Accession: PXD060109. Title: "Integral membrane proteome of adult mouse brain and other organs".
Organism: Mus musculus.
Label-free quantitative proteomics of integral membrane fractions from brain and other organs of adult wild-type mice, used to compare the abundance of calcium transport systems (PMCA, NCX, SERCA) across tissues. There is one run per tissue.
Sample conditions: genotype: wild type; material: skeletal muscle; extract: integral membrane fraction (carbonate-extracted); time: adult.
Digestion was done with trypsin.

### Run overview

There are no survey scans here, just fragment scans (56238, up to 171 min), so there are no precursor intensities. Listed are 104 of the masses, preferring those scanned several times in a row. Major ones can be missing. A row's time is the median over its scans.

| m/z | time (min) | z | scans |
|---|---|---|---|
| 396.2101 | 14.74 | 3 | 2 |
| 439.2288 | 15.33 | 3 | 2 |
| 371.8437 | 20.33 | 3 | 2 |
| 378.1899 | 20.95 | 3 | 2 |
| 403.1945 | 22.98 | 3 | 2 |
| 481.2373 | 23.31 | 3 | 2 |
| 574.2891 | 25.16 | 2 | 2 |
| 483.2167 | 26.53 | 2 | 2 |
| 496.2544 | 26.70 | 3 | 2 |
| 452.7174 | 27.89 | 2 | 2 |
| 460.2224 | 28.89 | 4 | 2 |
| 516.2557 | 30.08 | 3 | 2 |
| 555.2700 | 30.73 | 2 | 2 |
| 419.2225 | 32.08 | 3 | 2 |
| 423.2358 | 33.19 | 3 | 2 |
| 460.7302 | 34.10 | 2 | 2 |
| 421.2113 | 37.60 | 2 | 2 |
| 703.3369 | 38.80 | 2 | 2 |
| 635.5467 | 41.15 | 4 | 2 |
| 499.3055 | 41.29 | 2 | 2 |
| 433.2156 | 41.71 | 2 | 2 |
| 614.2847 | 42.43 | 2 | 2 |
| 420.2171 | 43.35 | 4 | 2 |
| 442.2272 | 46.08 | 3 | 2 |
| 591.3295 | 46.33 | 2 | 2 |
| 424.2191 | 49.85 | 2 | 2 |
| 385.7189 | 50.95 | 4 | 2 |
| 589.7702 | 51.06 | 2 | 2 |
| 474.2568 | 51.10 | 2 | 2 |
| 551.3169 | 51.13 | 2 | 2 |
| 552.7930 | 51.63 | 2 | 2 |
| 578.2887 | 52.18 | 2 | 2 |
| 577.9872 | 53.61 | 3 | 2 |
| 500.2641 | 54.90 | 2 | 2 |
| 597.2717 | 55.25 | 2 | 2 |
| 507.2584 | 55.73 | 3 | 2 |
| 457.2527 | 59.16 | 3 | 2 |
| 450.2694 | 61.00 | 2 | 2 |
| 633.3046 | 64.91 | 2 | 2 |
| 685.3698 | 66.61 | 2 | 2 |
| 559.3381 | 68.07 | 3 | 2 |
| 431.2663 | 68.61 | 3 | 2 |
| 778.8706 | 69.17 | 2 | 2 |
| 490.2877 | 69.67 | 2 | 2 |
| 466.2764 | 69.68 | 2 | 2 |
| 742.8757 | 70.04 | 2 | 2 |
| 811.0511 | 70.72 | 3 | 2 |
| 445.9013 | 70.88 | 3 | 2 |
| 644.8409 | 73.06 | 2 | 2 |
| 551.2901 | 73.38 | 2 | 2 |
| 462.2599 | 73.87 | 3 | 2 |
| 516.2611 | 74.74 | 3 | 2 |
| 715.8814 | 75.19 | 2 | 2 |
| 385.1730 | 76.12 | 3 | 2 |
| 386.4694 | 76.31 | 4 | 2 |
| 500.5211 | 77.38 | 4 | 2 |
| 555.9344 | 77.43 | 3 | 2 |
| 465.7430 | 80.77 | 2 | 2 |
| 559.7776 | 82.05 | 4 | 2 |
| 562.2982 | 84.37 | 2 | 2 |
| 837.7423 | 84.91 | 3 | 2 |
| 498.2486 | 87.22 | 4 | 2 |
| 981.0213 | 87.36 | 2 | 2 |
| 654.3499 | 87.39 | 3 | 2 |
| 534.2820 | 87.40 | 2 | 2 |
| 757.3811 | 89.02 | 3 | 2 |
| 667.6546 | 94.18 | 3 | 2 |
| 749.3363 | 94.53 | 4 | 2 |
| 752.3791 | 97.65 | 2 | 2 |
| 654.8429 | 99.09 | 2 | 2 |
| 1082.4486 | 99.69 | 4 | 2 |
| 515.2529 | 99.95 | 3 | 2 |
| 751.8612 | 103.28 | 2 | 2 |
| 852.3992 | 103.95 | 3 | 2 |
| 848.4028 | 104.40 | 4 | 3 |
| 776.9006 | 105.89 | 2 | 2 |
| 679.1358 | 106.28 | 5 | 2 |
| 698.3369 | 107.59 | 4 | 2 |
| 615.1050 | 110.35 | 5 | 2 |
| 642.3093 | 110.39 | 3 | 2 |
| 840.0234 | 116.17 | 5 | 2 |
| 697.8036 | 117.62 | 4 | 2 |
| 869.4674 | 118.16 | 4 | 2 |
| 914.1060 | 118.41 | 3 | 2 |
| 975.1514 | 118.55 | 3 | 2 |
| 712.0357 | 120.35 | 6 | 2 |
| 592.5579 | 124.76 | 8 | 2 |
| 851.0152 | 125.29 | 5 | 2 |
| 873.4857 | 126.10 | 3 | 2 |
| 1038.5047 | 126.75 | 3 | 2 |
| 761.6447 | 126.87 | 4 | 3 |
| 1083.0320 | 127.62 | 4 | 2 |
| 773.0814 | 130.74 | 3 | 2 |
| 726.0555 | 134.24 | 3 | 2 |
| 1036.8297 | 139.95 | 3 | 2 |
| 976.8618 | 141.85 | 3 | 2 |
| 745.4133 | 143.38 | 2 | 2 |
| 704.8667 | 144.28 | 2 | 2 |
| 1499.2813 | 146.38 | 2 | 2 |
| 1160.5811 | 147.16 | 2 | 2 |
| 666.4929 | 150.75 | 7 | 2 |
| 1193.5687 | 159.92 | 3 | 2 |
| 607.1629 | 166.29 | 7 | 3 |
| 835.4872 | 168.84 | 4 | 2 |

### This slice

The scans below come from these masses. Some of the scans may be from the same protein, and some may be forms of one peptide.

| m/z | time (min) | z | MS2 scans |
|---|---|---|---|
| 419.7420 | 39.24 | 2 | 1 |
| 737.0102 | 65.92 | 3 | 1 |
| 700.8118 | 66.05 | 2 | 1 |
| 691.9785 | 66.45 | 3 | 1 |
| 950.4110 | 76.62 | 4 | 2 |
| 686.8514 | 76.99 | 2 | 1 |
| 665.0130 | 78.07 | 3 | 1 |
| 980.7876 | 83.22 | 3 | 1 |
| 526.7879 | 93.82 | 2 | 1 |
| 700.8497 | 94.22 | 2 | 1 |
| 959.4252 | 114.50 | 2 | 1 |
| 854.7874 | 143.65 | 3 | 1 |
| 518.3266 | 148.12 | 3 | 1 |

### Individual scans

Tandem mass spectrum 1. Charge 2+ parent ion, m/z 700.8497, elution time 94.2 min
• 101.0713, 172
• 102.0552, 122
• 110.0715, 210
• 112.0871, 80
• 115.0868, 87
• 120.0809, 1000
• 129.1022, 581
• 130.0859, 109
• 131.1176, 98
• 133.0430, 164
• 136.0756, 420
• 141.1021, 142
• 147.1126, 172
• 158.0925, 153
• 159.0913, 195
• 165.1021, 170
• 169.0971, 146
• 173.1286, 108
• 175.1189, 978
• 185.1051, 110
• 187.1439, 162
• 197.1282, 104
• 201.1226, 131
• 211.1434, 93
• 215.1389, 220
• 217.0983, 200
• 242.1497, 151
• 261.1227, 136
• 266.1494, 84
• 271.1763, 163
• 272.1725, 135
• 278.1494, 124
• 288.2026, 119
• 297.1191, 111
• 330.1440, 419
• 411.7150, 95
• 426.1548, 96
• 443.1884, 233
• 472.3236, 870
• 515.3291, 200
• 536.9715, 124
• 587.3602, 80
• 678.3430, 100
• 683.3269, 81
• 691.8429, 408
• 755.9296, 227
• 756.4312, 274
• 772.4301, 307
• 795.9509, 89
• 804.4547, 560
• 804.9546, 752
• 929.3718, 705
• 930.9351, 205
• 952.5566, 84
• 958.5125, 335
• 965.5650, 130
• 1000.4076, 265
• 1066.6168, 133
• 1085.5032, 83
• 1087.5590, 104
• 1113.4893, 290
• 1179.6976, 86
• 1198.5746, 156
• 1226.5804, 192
Putative IDs:
* [Formyl]-REEWANDALLR (fair)
Peaks accounted for:
| m/z | ion |
|---|---|
| 175.1189 | y1 |
| 288.2026 | y2 |
| 472.3236 | y4 |
| 587.3602 | y5 |
| 772.4301 | y7 |
| 958.5125 | y8 |
| 1087.5590 | y9 |
| 185.1051 | b1 |
| 443.1884 | b3 |
| 929.3718 | b7 |
| 1000.4076 | b8 |
| 1113.4893 | b9 |
| 1226.5804 | b10 |
| 158.0925 | y1-NH3 |
| 271.1763 | y2-NH3 |
| 1198.5746 | y10-H2O |
| 297.1191 | b2-NH3 |
| 426.1548 | b3-NH3 |
| 1085.5032 | a9 |
| 691.8429 | parent-H2O 2+ |
| 102.0552 | imm(E) |
| 112.0871 | imm(R-NH3) |
| 159.0913 | imm(W) |

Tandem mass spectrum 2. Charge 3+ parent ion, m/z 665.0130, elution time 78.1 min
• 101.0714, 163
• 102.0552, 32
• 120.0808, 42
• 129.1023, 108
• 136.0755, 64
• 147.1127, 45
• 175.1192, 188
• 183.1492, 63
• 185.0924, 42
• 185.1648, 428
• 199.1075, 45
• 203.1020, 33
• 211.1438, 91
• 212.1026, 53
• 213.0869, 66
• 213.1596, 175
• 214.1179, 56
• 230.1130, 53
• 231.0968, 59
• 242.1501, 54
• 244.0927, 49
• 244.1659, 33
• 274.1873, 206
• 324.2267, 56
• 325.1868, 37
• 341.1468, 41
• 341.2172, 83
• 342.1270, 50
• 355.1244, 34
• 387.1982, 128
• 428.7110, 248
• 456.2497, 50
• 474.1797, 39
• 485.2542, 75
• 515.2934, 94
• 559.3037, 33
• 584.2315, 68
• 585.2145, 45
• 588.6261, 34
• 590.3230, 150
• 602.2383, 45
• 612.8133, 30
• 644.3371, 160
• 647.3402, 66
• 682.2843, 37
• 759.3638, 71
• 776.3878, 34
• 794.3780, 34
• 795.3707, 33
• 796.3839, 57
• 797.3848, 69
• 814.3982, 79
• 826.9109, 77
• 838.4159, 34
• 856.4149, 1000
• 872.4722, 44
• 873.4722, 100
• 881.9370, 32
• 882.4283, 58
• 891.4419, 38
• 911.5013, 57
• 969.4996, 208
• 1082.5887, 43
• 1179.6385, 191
Putative IDs:
* VLQTEENPLLPDEKPDR (firm)
Peaks accounted for:
| m/z | ion |
|---|---|
| 175.1192 | y1 |
| 387.1982 | y3 |
| 515.2934 | y4 |
| 644.3371 | y5 |
| 759.3638 | y6 |
| 856.4149 | y7 |
| 428.7110 | y7 2+ |
| 969.4996 | y8 |
| 485.2542 | y8 2+ |
| 1082.5887 | y9 |
| 1179.6385 | y10 |
| 590.3230 | y10 2+ |
| 647.3402 | y11 2+ |
| 776.3878 | y13 2+ |
| 826.9109 | y14 2+ |
| 213.1596 | b2 |
| 341.2172 | b3 |
| 814.3982 | b7 |
| 881.9370 | y15-H2O 2+ |
| 882.4283 | y15-NH3 2+ |
| 796.3839 | b7-H2O |
| 185.1648 | a2 |
| 183.1492 | internal-PL-CO |
| 185.0924 | internal-PD-CO |
| 203.1020 | internal-TE-CO |
| 211.1438 | internal-PL |
| 212.1026 | internal-NP |
| 213.0869 | internal-PD |
| 230.1130 | internal-QT |
| 231.0968 | internal-TE |
| 242.1501 | internal-LQ |
| 244.0927 | internal-EN |
| 324.2267 | internal-PLL |
| 325.1868 | internal-NPL |
| 341.1468 | internal-ENP |
| 342.1270 | internal-PDE |
| 474.1797 | internal-TEEN |
| 101.0714 | imm(Q) |
| 102.0552 | imm(E) |

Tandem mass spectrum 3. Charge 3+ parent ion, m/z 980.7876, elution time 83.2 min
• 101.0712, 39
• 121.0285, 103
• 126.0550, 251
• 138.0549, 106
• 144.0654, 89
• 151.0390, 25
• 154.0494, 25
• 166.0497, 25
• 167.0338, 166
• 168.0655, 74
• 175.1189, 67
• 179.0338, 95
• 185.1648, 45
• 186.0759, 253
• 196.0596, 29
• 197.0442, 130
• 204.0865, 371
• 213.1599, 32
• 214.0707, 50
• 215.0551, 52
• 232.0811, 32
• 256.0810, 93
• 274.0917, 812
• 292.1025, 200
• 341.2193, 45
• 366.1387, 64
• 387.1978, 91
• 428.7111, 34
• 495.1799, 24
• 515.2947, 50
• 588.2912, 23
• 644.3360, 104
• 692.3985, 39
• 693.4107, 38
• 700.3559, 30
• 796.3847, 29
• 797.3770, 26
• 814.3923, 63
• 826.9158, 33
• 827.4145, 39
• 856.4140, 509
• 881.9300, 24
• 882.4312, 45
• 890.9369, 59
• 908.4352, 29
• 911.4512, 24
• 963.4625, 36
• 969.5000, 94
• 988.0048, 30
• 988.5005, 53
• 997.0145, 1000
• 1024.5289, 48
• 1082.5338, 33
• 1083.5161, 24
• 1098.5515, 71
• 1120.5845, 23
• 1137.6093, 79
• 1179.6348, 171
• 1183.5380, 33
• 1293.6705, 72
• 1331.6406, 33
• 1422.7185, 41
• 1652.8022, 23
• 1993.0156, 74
Putative IDs:
* VLQT[Glycan:O-HexNAc1Hex1NeuAc2]EENPLLPDEKPDR (good)
Peaks accounted for:
| m/z | ion |
|---|---|
| 175.1189 | y1 |
| 387.1978 | y3 |
| 515.2947 | y4 |
| 644.3360 | y5 |
| 856.4140 | y7 |
| 428.7111 | y7 2+ |
| 969.5000 | y8 |
| 1179.6348 | y10 |
| 1293.6705 | y11 |
| 1422.7185 | y12 |
| 1652.8022 | y14 |
| 826.9158 | y14 2+ |
| 890.9369 | y15 2+ |
| 213.1599 | b2 |
| 341.2193 | b3 |
| 700.3559 | b6 |
| 814.3923 | b7 |
| 911.4512 | b8 |
| 1024.5289 | b9 |
| 1137.6093 | b10 |
| 881.9300 | y15-H2O 2+ |
| 882.4312 | y15-NH3 2+ |
| 796.3847 | b7-H2O |
| 1120.5845 | b10-NH3 |
| 185.1648 | a2 |
| 138.0549 | ox HexNAc fragment |
| 144.0654 | ox HexNAc fragment |
| 168.0655 | ox HexNAc-2H2O |
| 186.0759 | ox HexNAc-H2O |
| 204.0865 | ox HexNAc |
| 274.0917 | ox NeuAc-H2O |
| 292.1025 | ox NeuAc |
| 366.1387 | ox HexHexNAc |
| 997.0145 | Y0 2+ |
| 1098.5515 | Y1 2+ |
| 1993.0156 | Y0 |
| 101.0712 | imm(Q) |
| 827.4145 | y14 2+ iso1 |

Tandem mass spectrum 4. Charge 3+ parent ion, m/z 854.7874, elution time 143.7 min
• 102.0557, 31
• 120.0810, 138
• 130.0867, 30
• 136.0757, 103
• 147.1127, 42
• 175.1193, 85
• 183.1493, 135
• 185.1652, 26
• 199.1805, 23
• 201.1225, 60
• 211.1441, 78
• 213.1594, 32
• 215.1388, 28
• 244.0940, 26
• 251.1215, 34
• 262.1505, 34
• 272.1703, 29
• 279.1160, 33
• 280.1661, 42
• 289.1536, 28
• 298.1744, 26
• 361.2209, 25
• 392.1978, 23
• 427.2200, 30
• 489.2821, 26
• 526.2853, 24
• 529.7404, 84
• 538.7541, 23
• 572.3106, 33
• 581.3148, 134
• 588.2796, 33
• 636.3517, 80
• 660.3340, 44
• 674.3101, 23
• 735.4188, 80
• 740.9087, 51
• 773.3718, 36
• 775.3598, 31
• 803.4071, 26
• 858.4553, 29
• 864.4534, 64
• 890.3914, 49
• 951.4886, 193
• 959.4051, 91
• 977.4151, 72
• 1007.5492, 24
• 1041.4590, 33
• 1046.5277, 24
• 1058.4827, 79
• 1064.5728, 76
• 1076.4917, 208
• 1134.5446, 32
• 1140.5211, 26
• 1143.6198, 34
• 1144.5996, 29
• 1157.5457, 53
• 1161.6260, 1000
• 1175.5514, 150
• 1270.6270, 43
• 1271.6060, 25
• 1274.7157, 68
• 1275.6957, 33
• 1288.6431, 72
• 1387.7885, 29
Putative IDs:
* [Formyl]-FLNKEDDSVVLIPLSEVFQVSR (fair)
Peaks accounted for:
| m/z | ion |
|---|---|
| 175.1193 | y1 |
| 262.1505 | y2 |
| 361.2209 | y3 |
| 489.2821 | y4 |
| 636.3517 | y5 |
| 735.4188 | y6 |
| 864.4534 | y7 |
| 951.4886 | y8 |
| 1064.5728 | y9 |
| 1161.6260 | y10 |
| 581.3148 | y10 2+ |
| 1274.7157 | y11 |
| 1387.7885 | y12 |
| 289.1536 | b2 |
| 660.3340 | b5 |
| 775.3598 | b6 |
| 890.3914 | b7 |
| 977.4151 | b8 |
| 1076.4917 | b9 |
| 538.7541 | b9 2+ |
| 1175.5514 | b10 |
| 588.2796 | b10 2+ |
| 1288.6431 | b11 |
| 1143.6198 | y10-H2O |
| 1144.5996 | y10-NH3 |
| 572.3106 | y10-H2O 2+ |
| 959.4051 | b8-H2O |
| 1058.4827 | b9-H2O |
| 529.7404 | b9-H2O 2+ |
| 1157.5457 | b10-H2O |
| 1270.6270 | b11-H2O |
| 1271.6060 | b11-NH3 |
| 183.1493 | internal-IP-CO |
| 185.1652 | internal-VL-CO |
| 201.1225 | internal-LS |
| 211.1441 | internal-IP |
| 213.1594 | internal-VL |
| 280.1661 | internal-PLS-H2O |
| 298.1744 | internal-PLS |
| 427.2200 | internal-PLSE |
| 526.2853 | internal-PLSEV |
| 102.0557 | imm(E) |
| 120.0810 | imm(F) |

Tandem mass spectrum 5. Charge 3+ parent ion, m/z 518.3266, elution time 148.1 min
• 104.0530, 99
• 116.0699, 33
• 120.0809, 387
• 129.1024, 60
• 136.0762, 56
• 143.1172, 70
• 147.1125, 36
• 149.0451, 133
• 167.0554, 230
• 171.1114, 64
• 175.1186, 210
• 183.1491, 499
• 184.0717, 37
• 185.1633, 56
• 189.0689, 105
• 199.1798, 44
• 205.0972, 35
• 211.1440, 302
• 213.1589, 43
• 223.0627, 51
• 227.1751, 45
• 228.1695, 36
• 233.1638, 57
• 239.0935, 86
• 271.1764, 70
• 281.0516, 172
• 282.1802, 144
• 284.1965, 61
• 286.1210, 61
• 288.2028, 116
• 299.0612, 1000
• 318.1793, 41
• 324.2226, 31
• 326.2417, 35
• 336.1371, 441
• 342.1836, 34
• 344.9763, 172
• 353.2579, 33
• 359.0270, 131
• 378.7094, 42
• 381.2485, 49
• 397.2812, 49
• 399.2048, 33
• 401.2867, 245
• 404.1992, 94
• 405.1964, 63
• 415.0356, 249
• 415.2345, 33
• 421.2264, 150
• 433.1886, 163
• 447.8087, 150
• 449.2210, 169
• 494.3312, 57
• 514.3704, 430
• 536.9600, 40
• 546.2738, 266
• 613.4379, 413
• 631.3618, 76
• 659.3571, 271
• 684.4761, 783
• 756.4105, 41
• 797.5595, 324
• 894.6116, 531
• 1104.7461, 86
Putative IDs:
* MGFIPLPLAVLLIR (firm)
Peaks accounted for:
| m/z | ion |
|---|---|
| 175.1186 | y1 |
| 288.2028 | y2 |
| 401.2867 | y3 |
| 514.3704 | y4 |
| 613.4379 | y5 |
| 684.4761 | y6 |
| 797.5595 | y7 |
| 894.6116 | y8 |
| 447.8087 | y8 2+ |
| 1104.7461 | y10 |
| 189.0689 | b2 |
| 336.1371 | b3 |
| 449.2210 | b4 |
| 546.2738 | b5 |
| 659.3571 | b6 |
| 756.4105 | b7 |
| 271.1764 | y2-NH3 |
| 421.2264 | a4 |
| 631.3618 | a6 |
| 143.1172 | internal-AV-CO |
| 171.1114 | internal-AV |
| 183.1491 | internal-IP-CO |
| 185.1633 | internal-VL-CO |
| 199.1798 | internal-LL-CO |
| 205.0972 | internal-GF |
| 211.1440 | internal-IP |
| 213.1589 | internal-VL |
| 227.1751 | internal-LL |
| 282.1802 | internal-PLA |
| 284.1965 | internal-LAV |
| 318.1793 | internal-GFI |
| 326.2417 | internal-VLL |
| 381.2485 | internal-PLAV |
| 397.2812 | internal-LAVL |
| 415.2345 | internal-GFIP |
| 494.3312 | internal-PLAVL |
| 104.0530 | imm(M) |
| 120.0809 | imm(F) |

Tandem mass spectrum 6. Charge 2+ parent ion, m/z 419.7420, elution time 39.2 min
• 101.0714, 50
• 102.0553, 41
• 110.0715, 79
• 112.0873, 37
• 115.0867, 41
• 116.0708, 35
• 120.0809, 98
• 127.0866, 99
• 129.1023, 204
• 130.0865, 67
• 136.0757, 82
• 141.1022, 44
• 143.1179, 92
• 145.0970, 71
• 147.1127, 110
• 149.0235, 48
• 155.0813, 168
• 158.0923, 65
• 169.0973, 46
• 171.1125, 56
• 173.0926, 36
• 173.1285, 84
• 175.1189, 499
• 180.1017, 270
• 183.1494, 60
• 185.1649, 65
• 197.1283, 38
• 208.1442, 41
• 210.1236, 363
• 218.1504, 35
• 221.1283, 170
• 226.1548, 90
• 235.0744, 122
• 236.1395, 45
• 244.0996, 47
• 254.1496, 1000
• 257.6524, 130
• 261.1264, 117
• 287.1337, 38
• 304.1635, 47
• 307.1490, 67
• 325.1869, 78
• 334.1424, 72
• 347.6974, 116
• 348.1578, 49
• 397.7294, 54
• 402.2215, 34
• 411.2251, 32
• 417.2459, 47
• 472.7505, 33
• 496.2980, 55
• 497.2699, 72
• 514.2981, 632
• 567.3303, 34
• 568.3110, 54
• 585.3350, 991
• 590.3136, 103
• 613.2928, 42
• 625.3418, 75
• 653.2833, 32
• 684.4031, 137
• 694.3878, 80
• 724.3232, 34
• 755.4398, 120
Putative IDs:
* GPGLPLER (firm)
Peaks accounted for:
| m/z | ion |
|---|---|
| 175.1189 | y1 |
| 304.1635 | y2 |
| 417.2459 | y3 |
| 514.2981 | y4 |
| 257.6524 | y4 2+ |
| 684.4031 | y6 |
| 155.0813 | b2 |
| 325.1869 | b4 |
| 158.0923 | y1-NH3 |
| 287.1337 | y2-NH3 |
| 497.2699 | y4-NH3 |
| 127.0866 | a2 |
| 411.2251 | parent-NH3 2+ |
| 102.0553 | imm(E) |
| 112.0873 | imm(R-NH3) |

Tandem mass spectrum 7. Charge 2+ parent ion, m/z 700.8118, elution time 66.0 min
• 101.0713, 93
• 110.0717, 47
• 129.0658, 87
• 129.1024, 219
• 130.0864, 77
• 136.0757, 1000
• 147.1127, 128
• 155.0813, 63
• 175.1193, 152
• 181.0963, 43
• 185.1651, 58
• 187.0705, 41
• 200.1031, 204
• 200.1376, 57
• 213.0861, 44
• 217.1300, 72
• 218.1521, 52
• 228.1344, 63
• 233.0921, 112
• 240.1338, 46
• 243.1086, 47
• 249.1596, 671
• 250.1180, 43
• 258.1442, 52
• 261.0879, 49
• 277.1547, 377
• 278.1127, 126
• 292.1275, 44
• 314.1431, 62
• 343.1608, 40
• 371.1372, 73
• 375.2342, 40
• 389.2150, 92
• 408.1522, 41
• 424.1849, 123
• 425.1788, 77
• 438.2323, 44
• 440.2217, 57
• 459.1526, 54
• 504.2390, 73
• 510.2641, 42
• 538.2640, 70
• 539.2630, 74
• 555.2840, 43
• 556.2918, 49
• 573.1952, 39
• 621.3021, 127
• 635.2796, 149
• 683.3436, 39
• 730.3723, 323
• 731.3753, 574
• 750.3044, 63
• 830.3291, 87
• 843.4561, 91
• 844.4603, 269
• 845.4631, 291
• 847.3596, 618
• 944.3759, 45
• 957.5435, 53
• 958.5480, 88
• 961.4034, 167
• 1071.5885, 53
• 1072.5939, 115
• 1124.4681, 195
Putative IDs:
* YLYNPDMDNQK (firm)
Peaks accounted for:
| m/z | ion |
|---|---|
| 147.1127 | y1 |
| 389.2150 | y3 |
| 504.2390 | y4 |
| 635.2796 | y5 |
| 750.3044 | y6 |
| 847.3596 | y7 |
| 424.1849 | y7 2+ |
| 961.4034 | y8 |
| 1124.4681 | y9 |
| 277.1547 | b2 |
| 440.2217 | b3 |
| 129.1024 | y1-H2O |
| 130.0864 | y1-NH3 |
| 258.1442 | y2-NH3 |
| 830.3291 | y7-NH3 |
| 944.3759 | y8-NH3 |
| 249.1596 | a2 |
| 213.0861 | internal-PD |
| 243.1086 | internal-NQ |
| 250.1180 | internal-YN-CO |
| 278.1127 | internal-YN |
| 459.1526 | internal-PDMD |
| 573.1952 | internal-PDMDN |
| 101.0713 | imm(Q) |
| 136.0757 | imm(Y) |

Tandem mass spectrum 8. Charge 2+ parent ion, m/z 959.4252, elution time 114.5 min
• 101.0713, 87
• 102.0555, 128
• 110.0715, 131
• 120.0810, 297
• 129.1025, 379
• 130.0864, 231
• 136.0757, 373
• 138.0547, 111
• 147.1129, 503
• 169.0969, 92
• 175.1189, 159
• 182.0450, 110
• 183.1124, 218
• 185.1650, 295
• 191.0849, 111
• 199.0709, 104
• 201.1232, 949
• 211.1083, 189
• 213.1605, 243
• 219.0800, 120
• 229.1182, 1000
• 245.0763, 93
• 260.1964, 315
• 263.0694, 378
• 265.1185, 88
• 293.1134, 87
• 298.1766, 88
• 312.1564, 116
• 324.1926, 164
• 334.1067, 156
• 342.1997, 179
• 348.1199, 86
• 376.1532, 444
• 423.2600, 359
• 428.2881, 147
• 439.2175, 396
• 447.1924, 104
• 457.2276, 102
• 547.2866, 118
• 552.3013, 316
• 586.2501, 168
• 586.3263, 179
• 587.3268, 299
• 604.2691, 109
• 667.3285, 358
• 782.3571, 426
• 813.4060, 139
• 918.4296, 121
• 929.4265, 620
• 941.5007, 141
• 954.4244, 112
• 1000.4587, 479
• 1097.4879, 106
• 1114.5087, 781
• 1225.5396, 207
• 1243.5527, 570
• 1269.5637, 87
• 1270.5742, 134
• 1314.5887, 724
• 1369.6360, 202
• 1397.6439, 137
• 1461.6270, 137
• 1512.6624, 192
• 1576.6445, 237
Putative IDs:
* EVLDM[Oxidation]AENAFDDEYLK (firm)
Peaks accounted for:
| m/z | ion |
|---|---|
| 147.1129 | y1 |
| 260.1964 | y2 |
| 423.2600 | y3 |
| 552.3013 | y4 |
| 667.3285 | y5 |
| 782.3571 | y6 |
| 929.4265 | y7 |
| 1000.4587 | y8 |
| 1114.5087 | y9 |
| 1243.5527 | y10 |
| 1314.5887 | y11 |
| 1461.6270 | y12 |
| 1576.6445 | y13 |
| 229.1182 | b2 |
| 342.1997 | b3 |
| 457.2276 | b4 |
| 604.2691 | b5 |
| 129.1025 | y1-H2O |
| 130.0864 | y1-NH3 |
| 1097.4879 | y9-NH3 |
| 1225.5396 | y10-H2O |
| 211.1083 | b2-H2O |
| 324.1926 | b3-H2O |
| 439.2175 | b4-H2O |
| 586.2501 | b5-H2O |
| 102.0555 | a1 |
| 201.1232 | a2 |
| 185.1650 | internal-VL-CO |
| 191.0849 | internal-M[Oxidation]A-CO |
| 213.1605 | internal-VL |
| 219.0800 | internal-M[Oxidation]A |
| 245.0763 | internal-DE |
| 263.0694 | internal-DM[Oxidation] |
| 265.1185 | internal-EY-CO |
| 293.1134 | internal-EY |
| 334.1067 | internal-DM[Oxidation]A |
| 348.1199 | internal-M[Oxidation]AE |
| 376.1532 | internal-LDM[Oxidation] |
| 447.1924 | internal-LDM[Oxidation]A |
| 120.0810 | imm(F) |
| 136.0757 | imm(Y) |

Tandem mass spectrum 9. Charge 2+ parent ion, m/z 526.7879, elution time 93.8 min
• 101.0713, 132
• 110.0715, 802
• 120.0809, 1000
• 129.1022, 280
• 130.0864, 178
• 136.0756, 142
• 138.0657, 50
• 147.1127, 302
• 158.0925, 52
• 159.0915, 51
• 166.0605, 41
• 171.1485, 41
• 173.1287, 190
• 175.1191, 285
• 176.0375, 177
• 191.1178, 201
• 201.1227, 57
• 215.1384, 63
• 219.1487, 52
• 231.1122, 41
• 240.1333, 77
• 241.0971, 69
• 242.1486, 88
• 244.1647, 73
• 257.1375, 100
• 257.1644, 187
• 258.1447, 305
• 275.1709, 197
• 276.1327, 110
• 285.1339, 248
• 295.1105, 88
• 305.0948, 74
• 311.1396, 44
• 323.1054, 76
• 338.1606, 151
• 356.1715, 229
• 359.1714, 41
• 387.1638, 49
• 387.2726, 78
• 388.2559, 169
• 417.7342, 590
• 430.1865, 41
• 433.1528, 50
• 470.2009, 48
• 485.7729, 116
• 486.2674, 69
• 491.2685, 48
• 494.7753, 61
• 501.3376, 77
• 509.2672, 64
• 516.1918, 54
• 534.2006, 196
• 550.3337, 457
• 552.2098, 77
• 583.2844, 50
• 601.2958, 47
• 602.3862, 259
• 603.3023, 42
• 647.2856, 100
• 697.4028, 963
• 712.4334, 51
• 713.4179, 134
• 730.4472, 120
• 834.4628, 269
Putative IDs:
* AFHFYLVR (firm)
Peaks accounted for:
| m/z | ion |
|---|---|
| 175.1191 | y1 |
| 387.2726 | y3 |
| 550.3337 | y4 |
| 697.4028 | y5 |
| 834.4628 | y6 |
| 417.7342 | y6 2+ |
| 491.2685 | y7 2+ |
| 356.1715 | b3 |
| 158.0925 | y1-NH3 |
| 338.1606 | b3-H2O |
| 191.1178 | a2 |
| 257.1375 | internal-FH-CO |
| 285.1339 | internal-FH |
| 311.1396 | internal-FY |
| 110.0715 | imm(H) |
| 120.0809 | imm(F) |
| 136.0756 | imm(Y) |

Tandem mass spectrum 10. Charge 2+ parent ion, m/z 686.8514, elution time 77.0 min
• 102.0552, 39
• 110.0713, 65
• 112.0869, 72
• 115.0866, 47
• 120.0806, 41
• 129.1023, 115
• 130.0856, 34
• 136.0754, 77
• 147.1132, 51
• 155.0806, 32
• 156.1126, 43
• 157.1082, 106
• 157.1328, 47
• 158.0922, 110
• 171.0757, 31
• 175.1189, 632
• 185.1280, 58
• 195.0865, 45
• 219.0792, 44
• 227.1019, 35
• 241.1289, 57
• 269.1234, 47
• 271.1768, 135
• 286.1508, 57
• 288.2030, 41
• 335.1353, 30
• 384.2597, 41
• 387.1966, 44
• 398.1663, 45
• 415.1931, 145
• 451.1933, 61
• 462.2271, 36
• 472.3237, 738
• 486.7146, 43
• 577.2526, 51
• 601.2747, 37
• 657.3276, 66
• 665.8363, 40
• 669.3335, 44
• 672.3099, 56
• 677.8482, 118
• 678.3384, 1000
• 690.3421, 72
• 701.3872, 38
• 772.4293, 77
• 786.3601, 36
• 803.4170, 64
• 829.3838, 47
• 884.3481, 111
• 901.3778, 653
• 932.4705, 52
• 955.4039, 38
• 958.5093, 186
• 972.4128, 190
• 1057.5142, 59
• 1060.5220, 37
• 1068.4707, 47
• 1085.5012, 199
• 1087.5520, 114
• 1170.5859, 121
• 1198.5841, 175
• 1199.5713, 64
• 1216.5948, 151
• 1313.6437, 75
Putative IDs:
* REEWANDALLR (firm)
Peaks accounted for:
| m/z | ion |
|---|---|
| 175.1189 | y1 |
| 288.2030 | y2 |
| 472.3237 | y4 |
| 701.3872 | y6 |
| 772.4293 | y7 |
| 958.5093 | y8 |
| 1087.5520 | y9 |
| 1216.5948 | y10 |
| 286.1508 | b2 |
| 415.1931 | b3 |
| 601.2747 | b4 |
| 672.3099 | b5 |
| 786.3601 | b6 |
| 901.3778 | b7 |
| 451.1933 | b7 2+ |
| 972.4128 | b8 |
| 486.7146 | b8 2+ |
| 1085.5012 | b9 |
| 1198.5841 | b10 |
| 157.1082 | y1-H2O |
| 158.0922 | y1-NH3 |
| 271.1768 | y2-NH3 |
| 384.2597 | y3-NH3 |
| 1199.5713 | y10-NH3 |
| 269.1234 | b2-NH3 |
| 398.1663 | b3-NH3 |
| 884.3481 | b7-NH3 |
| 1068.4707 | b9-NH3 |
| 387.1966 | a3 |
| 1170.5859 | a10 |
| 677.8482 | parent-H2O 2+ |
| 678.3384 | parent-NH3 2+ |
| 157.1328 | internal-AL-CO |
| 185.1280 | internal-AL |
| 102.0552 | imm(E) |
| 112.0869 | imm(R-NH3) |

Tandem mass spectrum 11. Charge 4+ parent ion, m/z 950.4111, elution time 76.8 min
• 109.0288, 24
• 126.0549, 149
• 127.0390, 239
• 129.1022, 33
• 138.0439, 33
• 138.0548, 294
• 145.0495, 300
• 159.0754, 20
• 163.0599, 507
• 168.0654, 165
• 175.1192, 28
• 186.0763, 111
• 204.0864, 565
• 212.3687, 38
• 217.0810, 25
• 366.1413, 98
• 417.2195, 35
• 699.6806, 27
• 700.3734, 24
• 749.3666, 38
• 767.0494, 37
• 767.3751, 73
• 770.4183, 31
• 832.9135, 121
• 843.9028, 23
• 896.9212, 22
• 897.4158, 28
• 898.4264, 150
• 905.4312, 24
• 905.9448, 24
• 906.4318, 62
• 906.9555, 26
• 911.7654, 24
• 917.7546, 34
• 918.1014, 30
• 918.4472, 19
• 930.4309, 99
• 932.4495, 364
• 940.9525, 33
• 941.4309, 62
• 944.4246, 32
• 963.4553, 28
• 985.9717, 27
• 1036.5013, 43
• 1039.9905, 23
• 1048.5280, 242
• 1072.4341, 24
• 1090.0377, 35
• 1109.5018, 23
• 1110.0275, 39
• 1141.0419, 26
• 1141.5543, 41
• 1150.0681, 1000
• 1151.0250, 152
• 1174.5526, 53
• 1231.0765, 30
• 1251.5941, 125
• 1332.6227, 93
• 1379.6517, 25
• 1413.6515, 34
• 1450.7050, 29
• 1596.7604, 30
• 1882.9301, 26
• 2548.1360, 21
Putative IDs:
* LGN[Glycan:HexNAc2Hex8]FTLAYSAKPETADNQR (good)
Peaks accounted for:
| m/z | ion |
|---|---|
| 175.1192 | y1 |
| 417.2195 | y3 |
| 930.4309 | y8 |
| 1379.6517 | y12 |
| 1450.7050 | y13 |
| 832.9135 | y15 2+ |
| 906.4318 | y16 2+ |
| 963.4553 | y17 2+ |
| 700.3734 | b7-NH3 |
| 138.0548 | ox HexNAc fragment |
| 168.0654 | ox HexNAc-2H2O |
| 186.0763 | ox HexNAc-H2O |
| 204.0864 | ox HexNAc |
| 366.1413 | ox HexHexNAc |
| 767.0494 | Y1 3+ |
| 1048.5280 | Y0 2+ |
| 1150.0681 | Y1 2+ |
| 1251.5941 | Y2 2+ |
| 1332.6227 | Y3 2+ |
| 1413.6515 | Y4 2+ |
| 159.0754 | internal-SA |

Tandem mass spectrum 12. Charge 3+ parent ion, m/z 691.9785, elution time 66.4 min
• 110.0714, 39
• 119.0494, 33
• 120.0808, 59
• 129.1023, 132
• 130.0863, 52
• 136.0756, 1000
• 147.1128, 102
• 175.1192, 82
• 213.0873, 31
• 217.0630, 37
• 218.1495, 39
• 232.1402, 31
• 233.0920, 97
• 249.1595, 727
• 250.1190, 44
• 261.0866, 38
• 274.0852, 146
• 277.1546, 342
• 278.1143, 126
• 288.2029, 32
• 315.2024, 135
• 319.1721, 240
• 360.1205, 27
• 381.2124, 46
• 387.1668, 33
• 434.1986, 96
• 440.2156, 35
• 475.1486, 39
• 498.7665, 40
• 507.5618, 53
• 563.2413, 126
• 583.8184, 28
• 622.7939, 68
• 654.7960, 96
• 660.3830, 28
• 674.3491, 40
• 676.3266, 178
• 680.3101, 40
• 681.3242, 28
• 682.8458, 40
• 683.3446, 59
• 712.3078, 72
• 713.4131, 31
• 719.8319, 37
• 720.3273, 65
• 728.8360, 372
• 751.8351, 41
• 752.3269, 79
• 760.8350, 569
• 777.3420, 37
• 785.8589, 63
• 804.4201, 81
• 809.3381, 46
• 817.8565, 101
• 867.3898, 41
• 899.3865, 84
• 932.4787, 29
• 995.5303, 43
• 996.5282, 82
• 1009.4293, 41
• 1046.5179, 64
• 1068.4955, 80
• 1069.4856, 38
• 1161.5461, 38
Against scan 7, this peptide measures about 673.30 Da heavier. Shared peaks include that scan's b2 and b3. Moved by the same mass, divided by the ion's charge: that scan's y7 2+ to 760.8350 (y13 2+ here).
Putative IDs:
* YLYNPDM[Oxidation]DNQKLEDSGR (firm)
Peaks accounted for:
| m/z | ion |
|---|---|
| 175.1192 | y1 |
| 232.1402 | y2 |
| 319.1721 | y3 |
| 434.1986 | y4 |
| 563.2413 | y5 |
| 676.3266 | y6 |
| 804.4201 | y7 |
| 932.4787 | y8 |
| 1046.5179 | y9 |
| 1161.5461 | y10 |
| 654.7960 | y11 2+ |
| 712.3078 | y12 2+ |
| 760.8350 | y13 2+ |
| 817.8565 | y14 2+ |
| 899.3865 | y15 2+ |
| 277.1546 | b2 |
| 440.2156 | b3 |
| 622.7939 | y11-CH4SO 2+ |
| 680.3101 | y12-CH4SO 2+ |
| 728.8360 | y13-CH4SO 2+ |
| 751.8351 | y13-H2O 2+ |
| 752.3269 | y13-NH3 2+ |
| 785.8589 | y14-CH4SO 2+ |
| 809.3381 | y14-NH3 2+ |
| 867.3898 | y15-CH4SO 2+ |
| 249.1595 | a2 |
| 213.0873 | internal-PD |
| 250.1190 | internal-YN-CO |
| 278.1143 | internal-YN |
| 360.1205 | internal-PDM[Oxidation] |
| 475.1486 | internal-PDM[Oxidation]D |
| 136.0756 | imm(Y) |

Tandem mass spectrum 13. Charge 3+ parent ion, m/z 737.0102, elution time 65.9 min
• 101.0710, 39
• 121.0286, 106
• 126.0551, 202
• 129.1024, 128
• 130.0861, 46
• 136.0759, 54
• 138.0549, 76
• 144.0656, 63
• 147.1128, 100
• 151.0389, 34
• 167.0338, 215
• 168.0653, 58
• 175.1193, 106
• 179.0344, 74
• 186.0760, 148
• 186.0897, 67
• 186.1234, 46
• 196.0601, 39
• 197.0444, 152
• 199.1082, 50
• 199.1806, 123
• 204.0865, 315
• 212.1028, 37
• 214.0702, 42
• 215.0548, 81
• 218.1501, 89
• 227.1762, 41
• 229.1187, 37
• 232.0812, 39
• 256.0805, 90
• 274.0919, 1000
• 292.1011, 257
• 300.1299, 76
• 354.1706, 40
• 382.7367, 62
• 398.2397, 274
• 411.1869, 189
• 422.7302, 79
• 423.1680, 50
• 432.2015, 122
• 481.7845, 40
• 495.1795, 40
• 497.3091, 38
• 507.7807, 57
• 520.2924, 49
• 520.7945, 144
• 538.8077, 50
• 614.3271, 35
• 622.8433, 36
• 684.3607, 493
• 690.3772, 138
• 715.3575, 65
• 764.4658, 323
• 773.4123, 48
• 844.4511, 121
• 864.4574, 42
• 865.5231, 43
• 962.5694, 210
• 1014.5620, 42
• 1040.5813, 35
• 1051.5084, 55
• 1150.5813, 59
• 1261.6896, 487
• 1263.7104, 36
Putative IDs:
* ANNPT[Glycan:O-HexNAc1Hex1NeuAc2]PGLVPGPK (good)
Peaks accounted for:
| m/z | ion |
|---|---|
| 147.1128 | y1 |
| 398.2397 | y4 |
| 497.3091 | y5 |
| 764.4658 | y8 |
| 382.7367 | y8 2+ |
| 962.5694 | y10 |
| 481.7845 | y10 2+ |
| 538.8077 | y11 2+ |
| 186.0897 | b2 |
| 300.1299 | b3 |
| 864.4574 | b9 |
| 129.1024 | y1-H2O |
| 130.0861 | y1-NH3 |
| 138.0549 | ox HexNAc fragment |
| 144.0656 | ox HexNAc fragment |
| 168.0653 | ox HexNAc-2H2O |
| 186.0760 | ox HexNAc-H2O |
| 204.0865 | ox HexNAc |
| 274.0919 | ox NeuAc-H2O |
| 292.1011 | ox NeuAc |
| 1261.6896 | Y0 |
| 199.1082 | internal-PT |
| 212.1028 | internal-NP |

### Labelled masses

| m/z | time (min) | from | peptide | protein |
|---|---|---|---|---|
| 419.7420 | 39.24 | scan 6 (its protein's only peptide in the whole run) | GPGLPLER | Hps6 (rests on one peptide) |
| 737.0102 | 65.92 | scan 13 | ANNPT[Glycan:O-HexNAc1Hex1NeuAc2]PGLVPGPK | Art3 |
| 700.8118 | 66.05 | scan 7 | YLYNPDMDNQK | Art3 |
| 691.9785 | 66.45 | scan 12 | YLYNPDM[Oxidation]DNQKLEDSGR | Art3 |
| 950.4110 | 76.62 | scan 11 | LGN[Glycan:HexNAc2Hex8]FTLAYSAKPETADNQR | Art3 |
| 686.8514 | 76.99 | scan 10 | REEWANDALLR | Art3 |
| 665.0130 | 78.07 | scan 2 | VLQTEENPLLPDEKPDR | Art3 |
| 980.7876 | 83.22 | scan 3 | VLQT[Glycan:O-HexNAc1Hex1NeuAc2]EENPLLPDEKPDR | Art3 |
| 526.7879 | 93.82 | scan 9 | AFHFYLVR | Art3 |
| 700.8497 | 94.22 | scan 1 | [Formyl]-REEWANDALLR (uncertain) | Art3, if the peptide is right |
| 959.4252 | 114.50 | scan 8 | EVLDM[Oxidation]AENAFDDEYLK | Art3 |
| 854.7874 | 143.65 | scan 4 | [Formyl]-FLNKEDDSVVLIPLSEVFQVSR (uncertain) | Art3, if the peptide is right |
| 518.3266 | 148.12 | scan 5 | MGFIPLPLAVLLIR | Tapt1 |

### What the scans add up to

- Scans 2, 3, 7, 8, 9, 10, 11, 12 and 13: 8 peptides of Ecto-ADP-ribosyltransferase 3 (Art3, Q8R2G4). These scans cover residues 27-42, 57-67, 137-144, 180-198, 277-293, 306-322 and 327-339 of its 371 residues. Scans 1 and 4 may belong here too.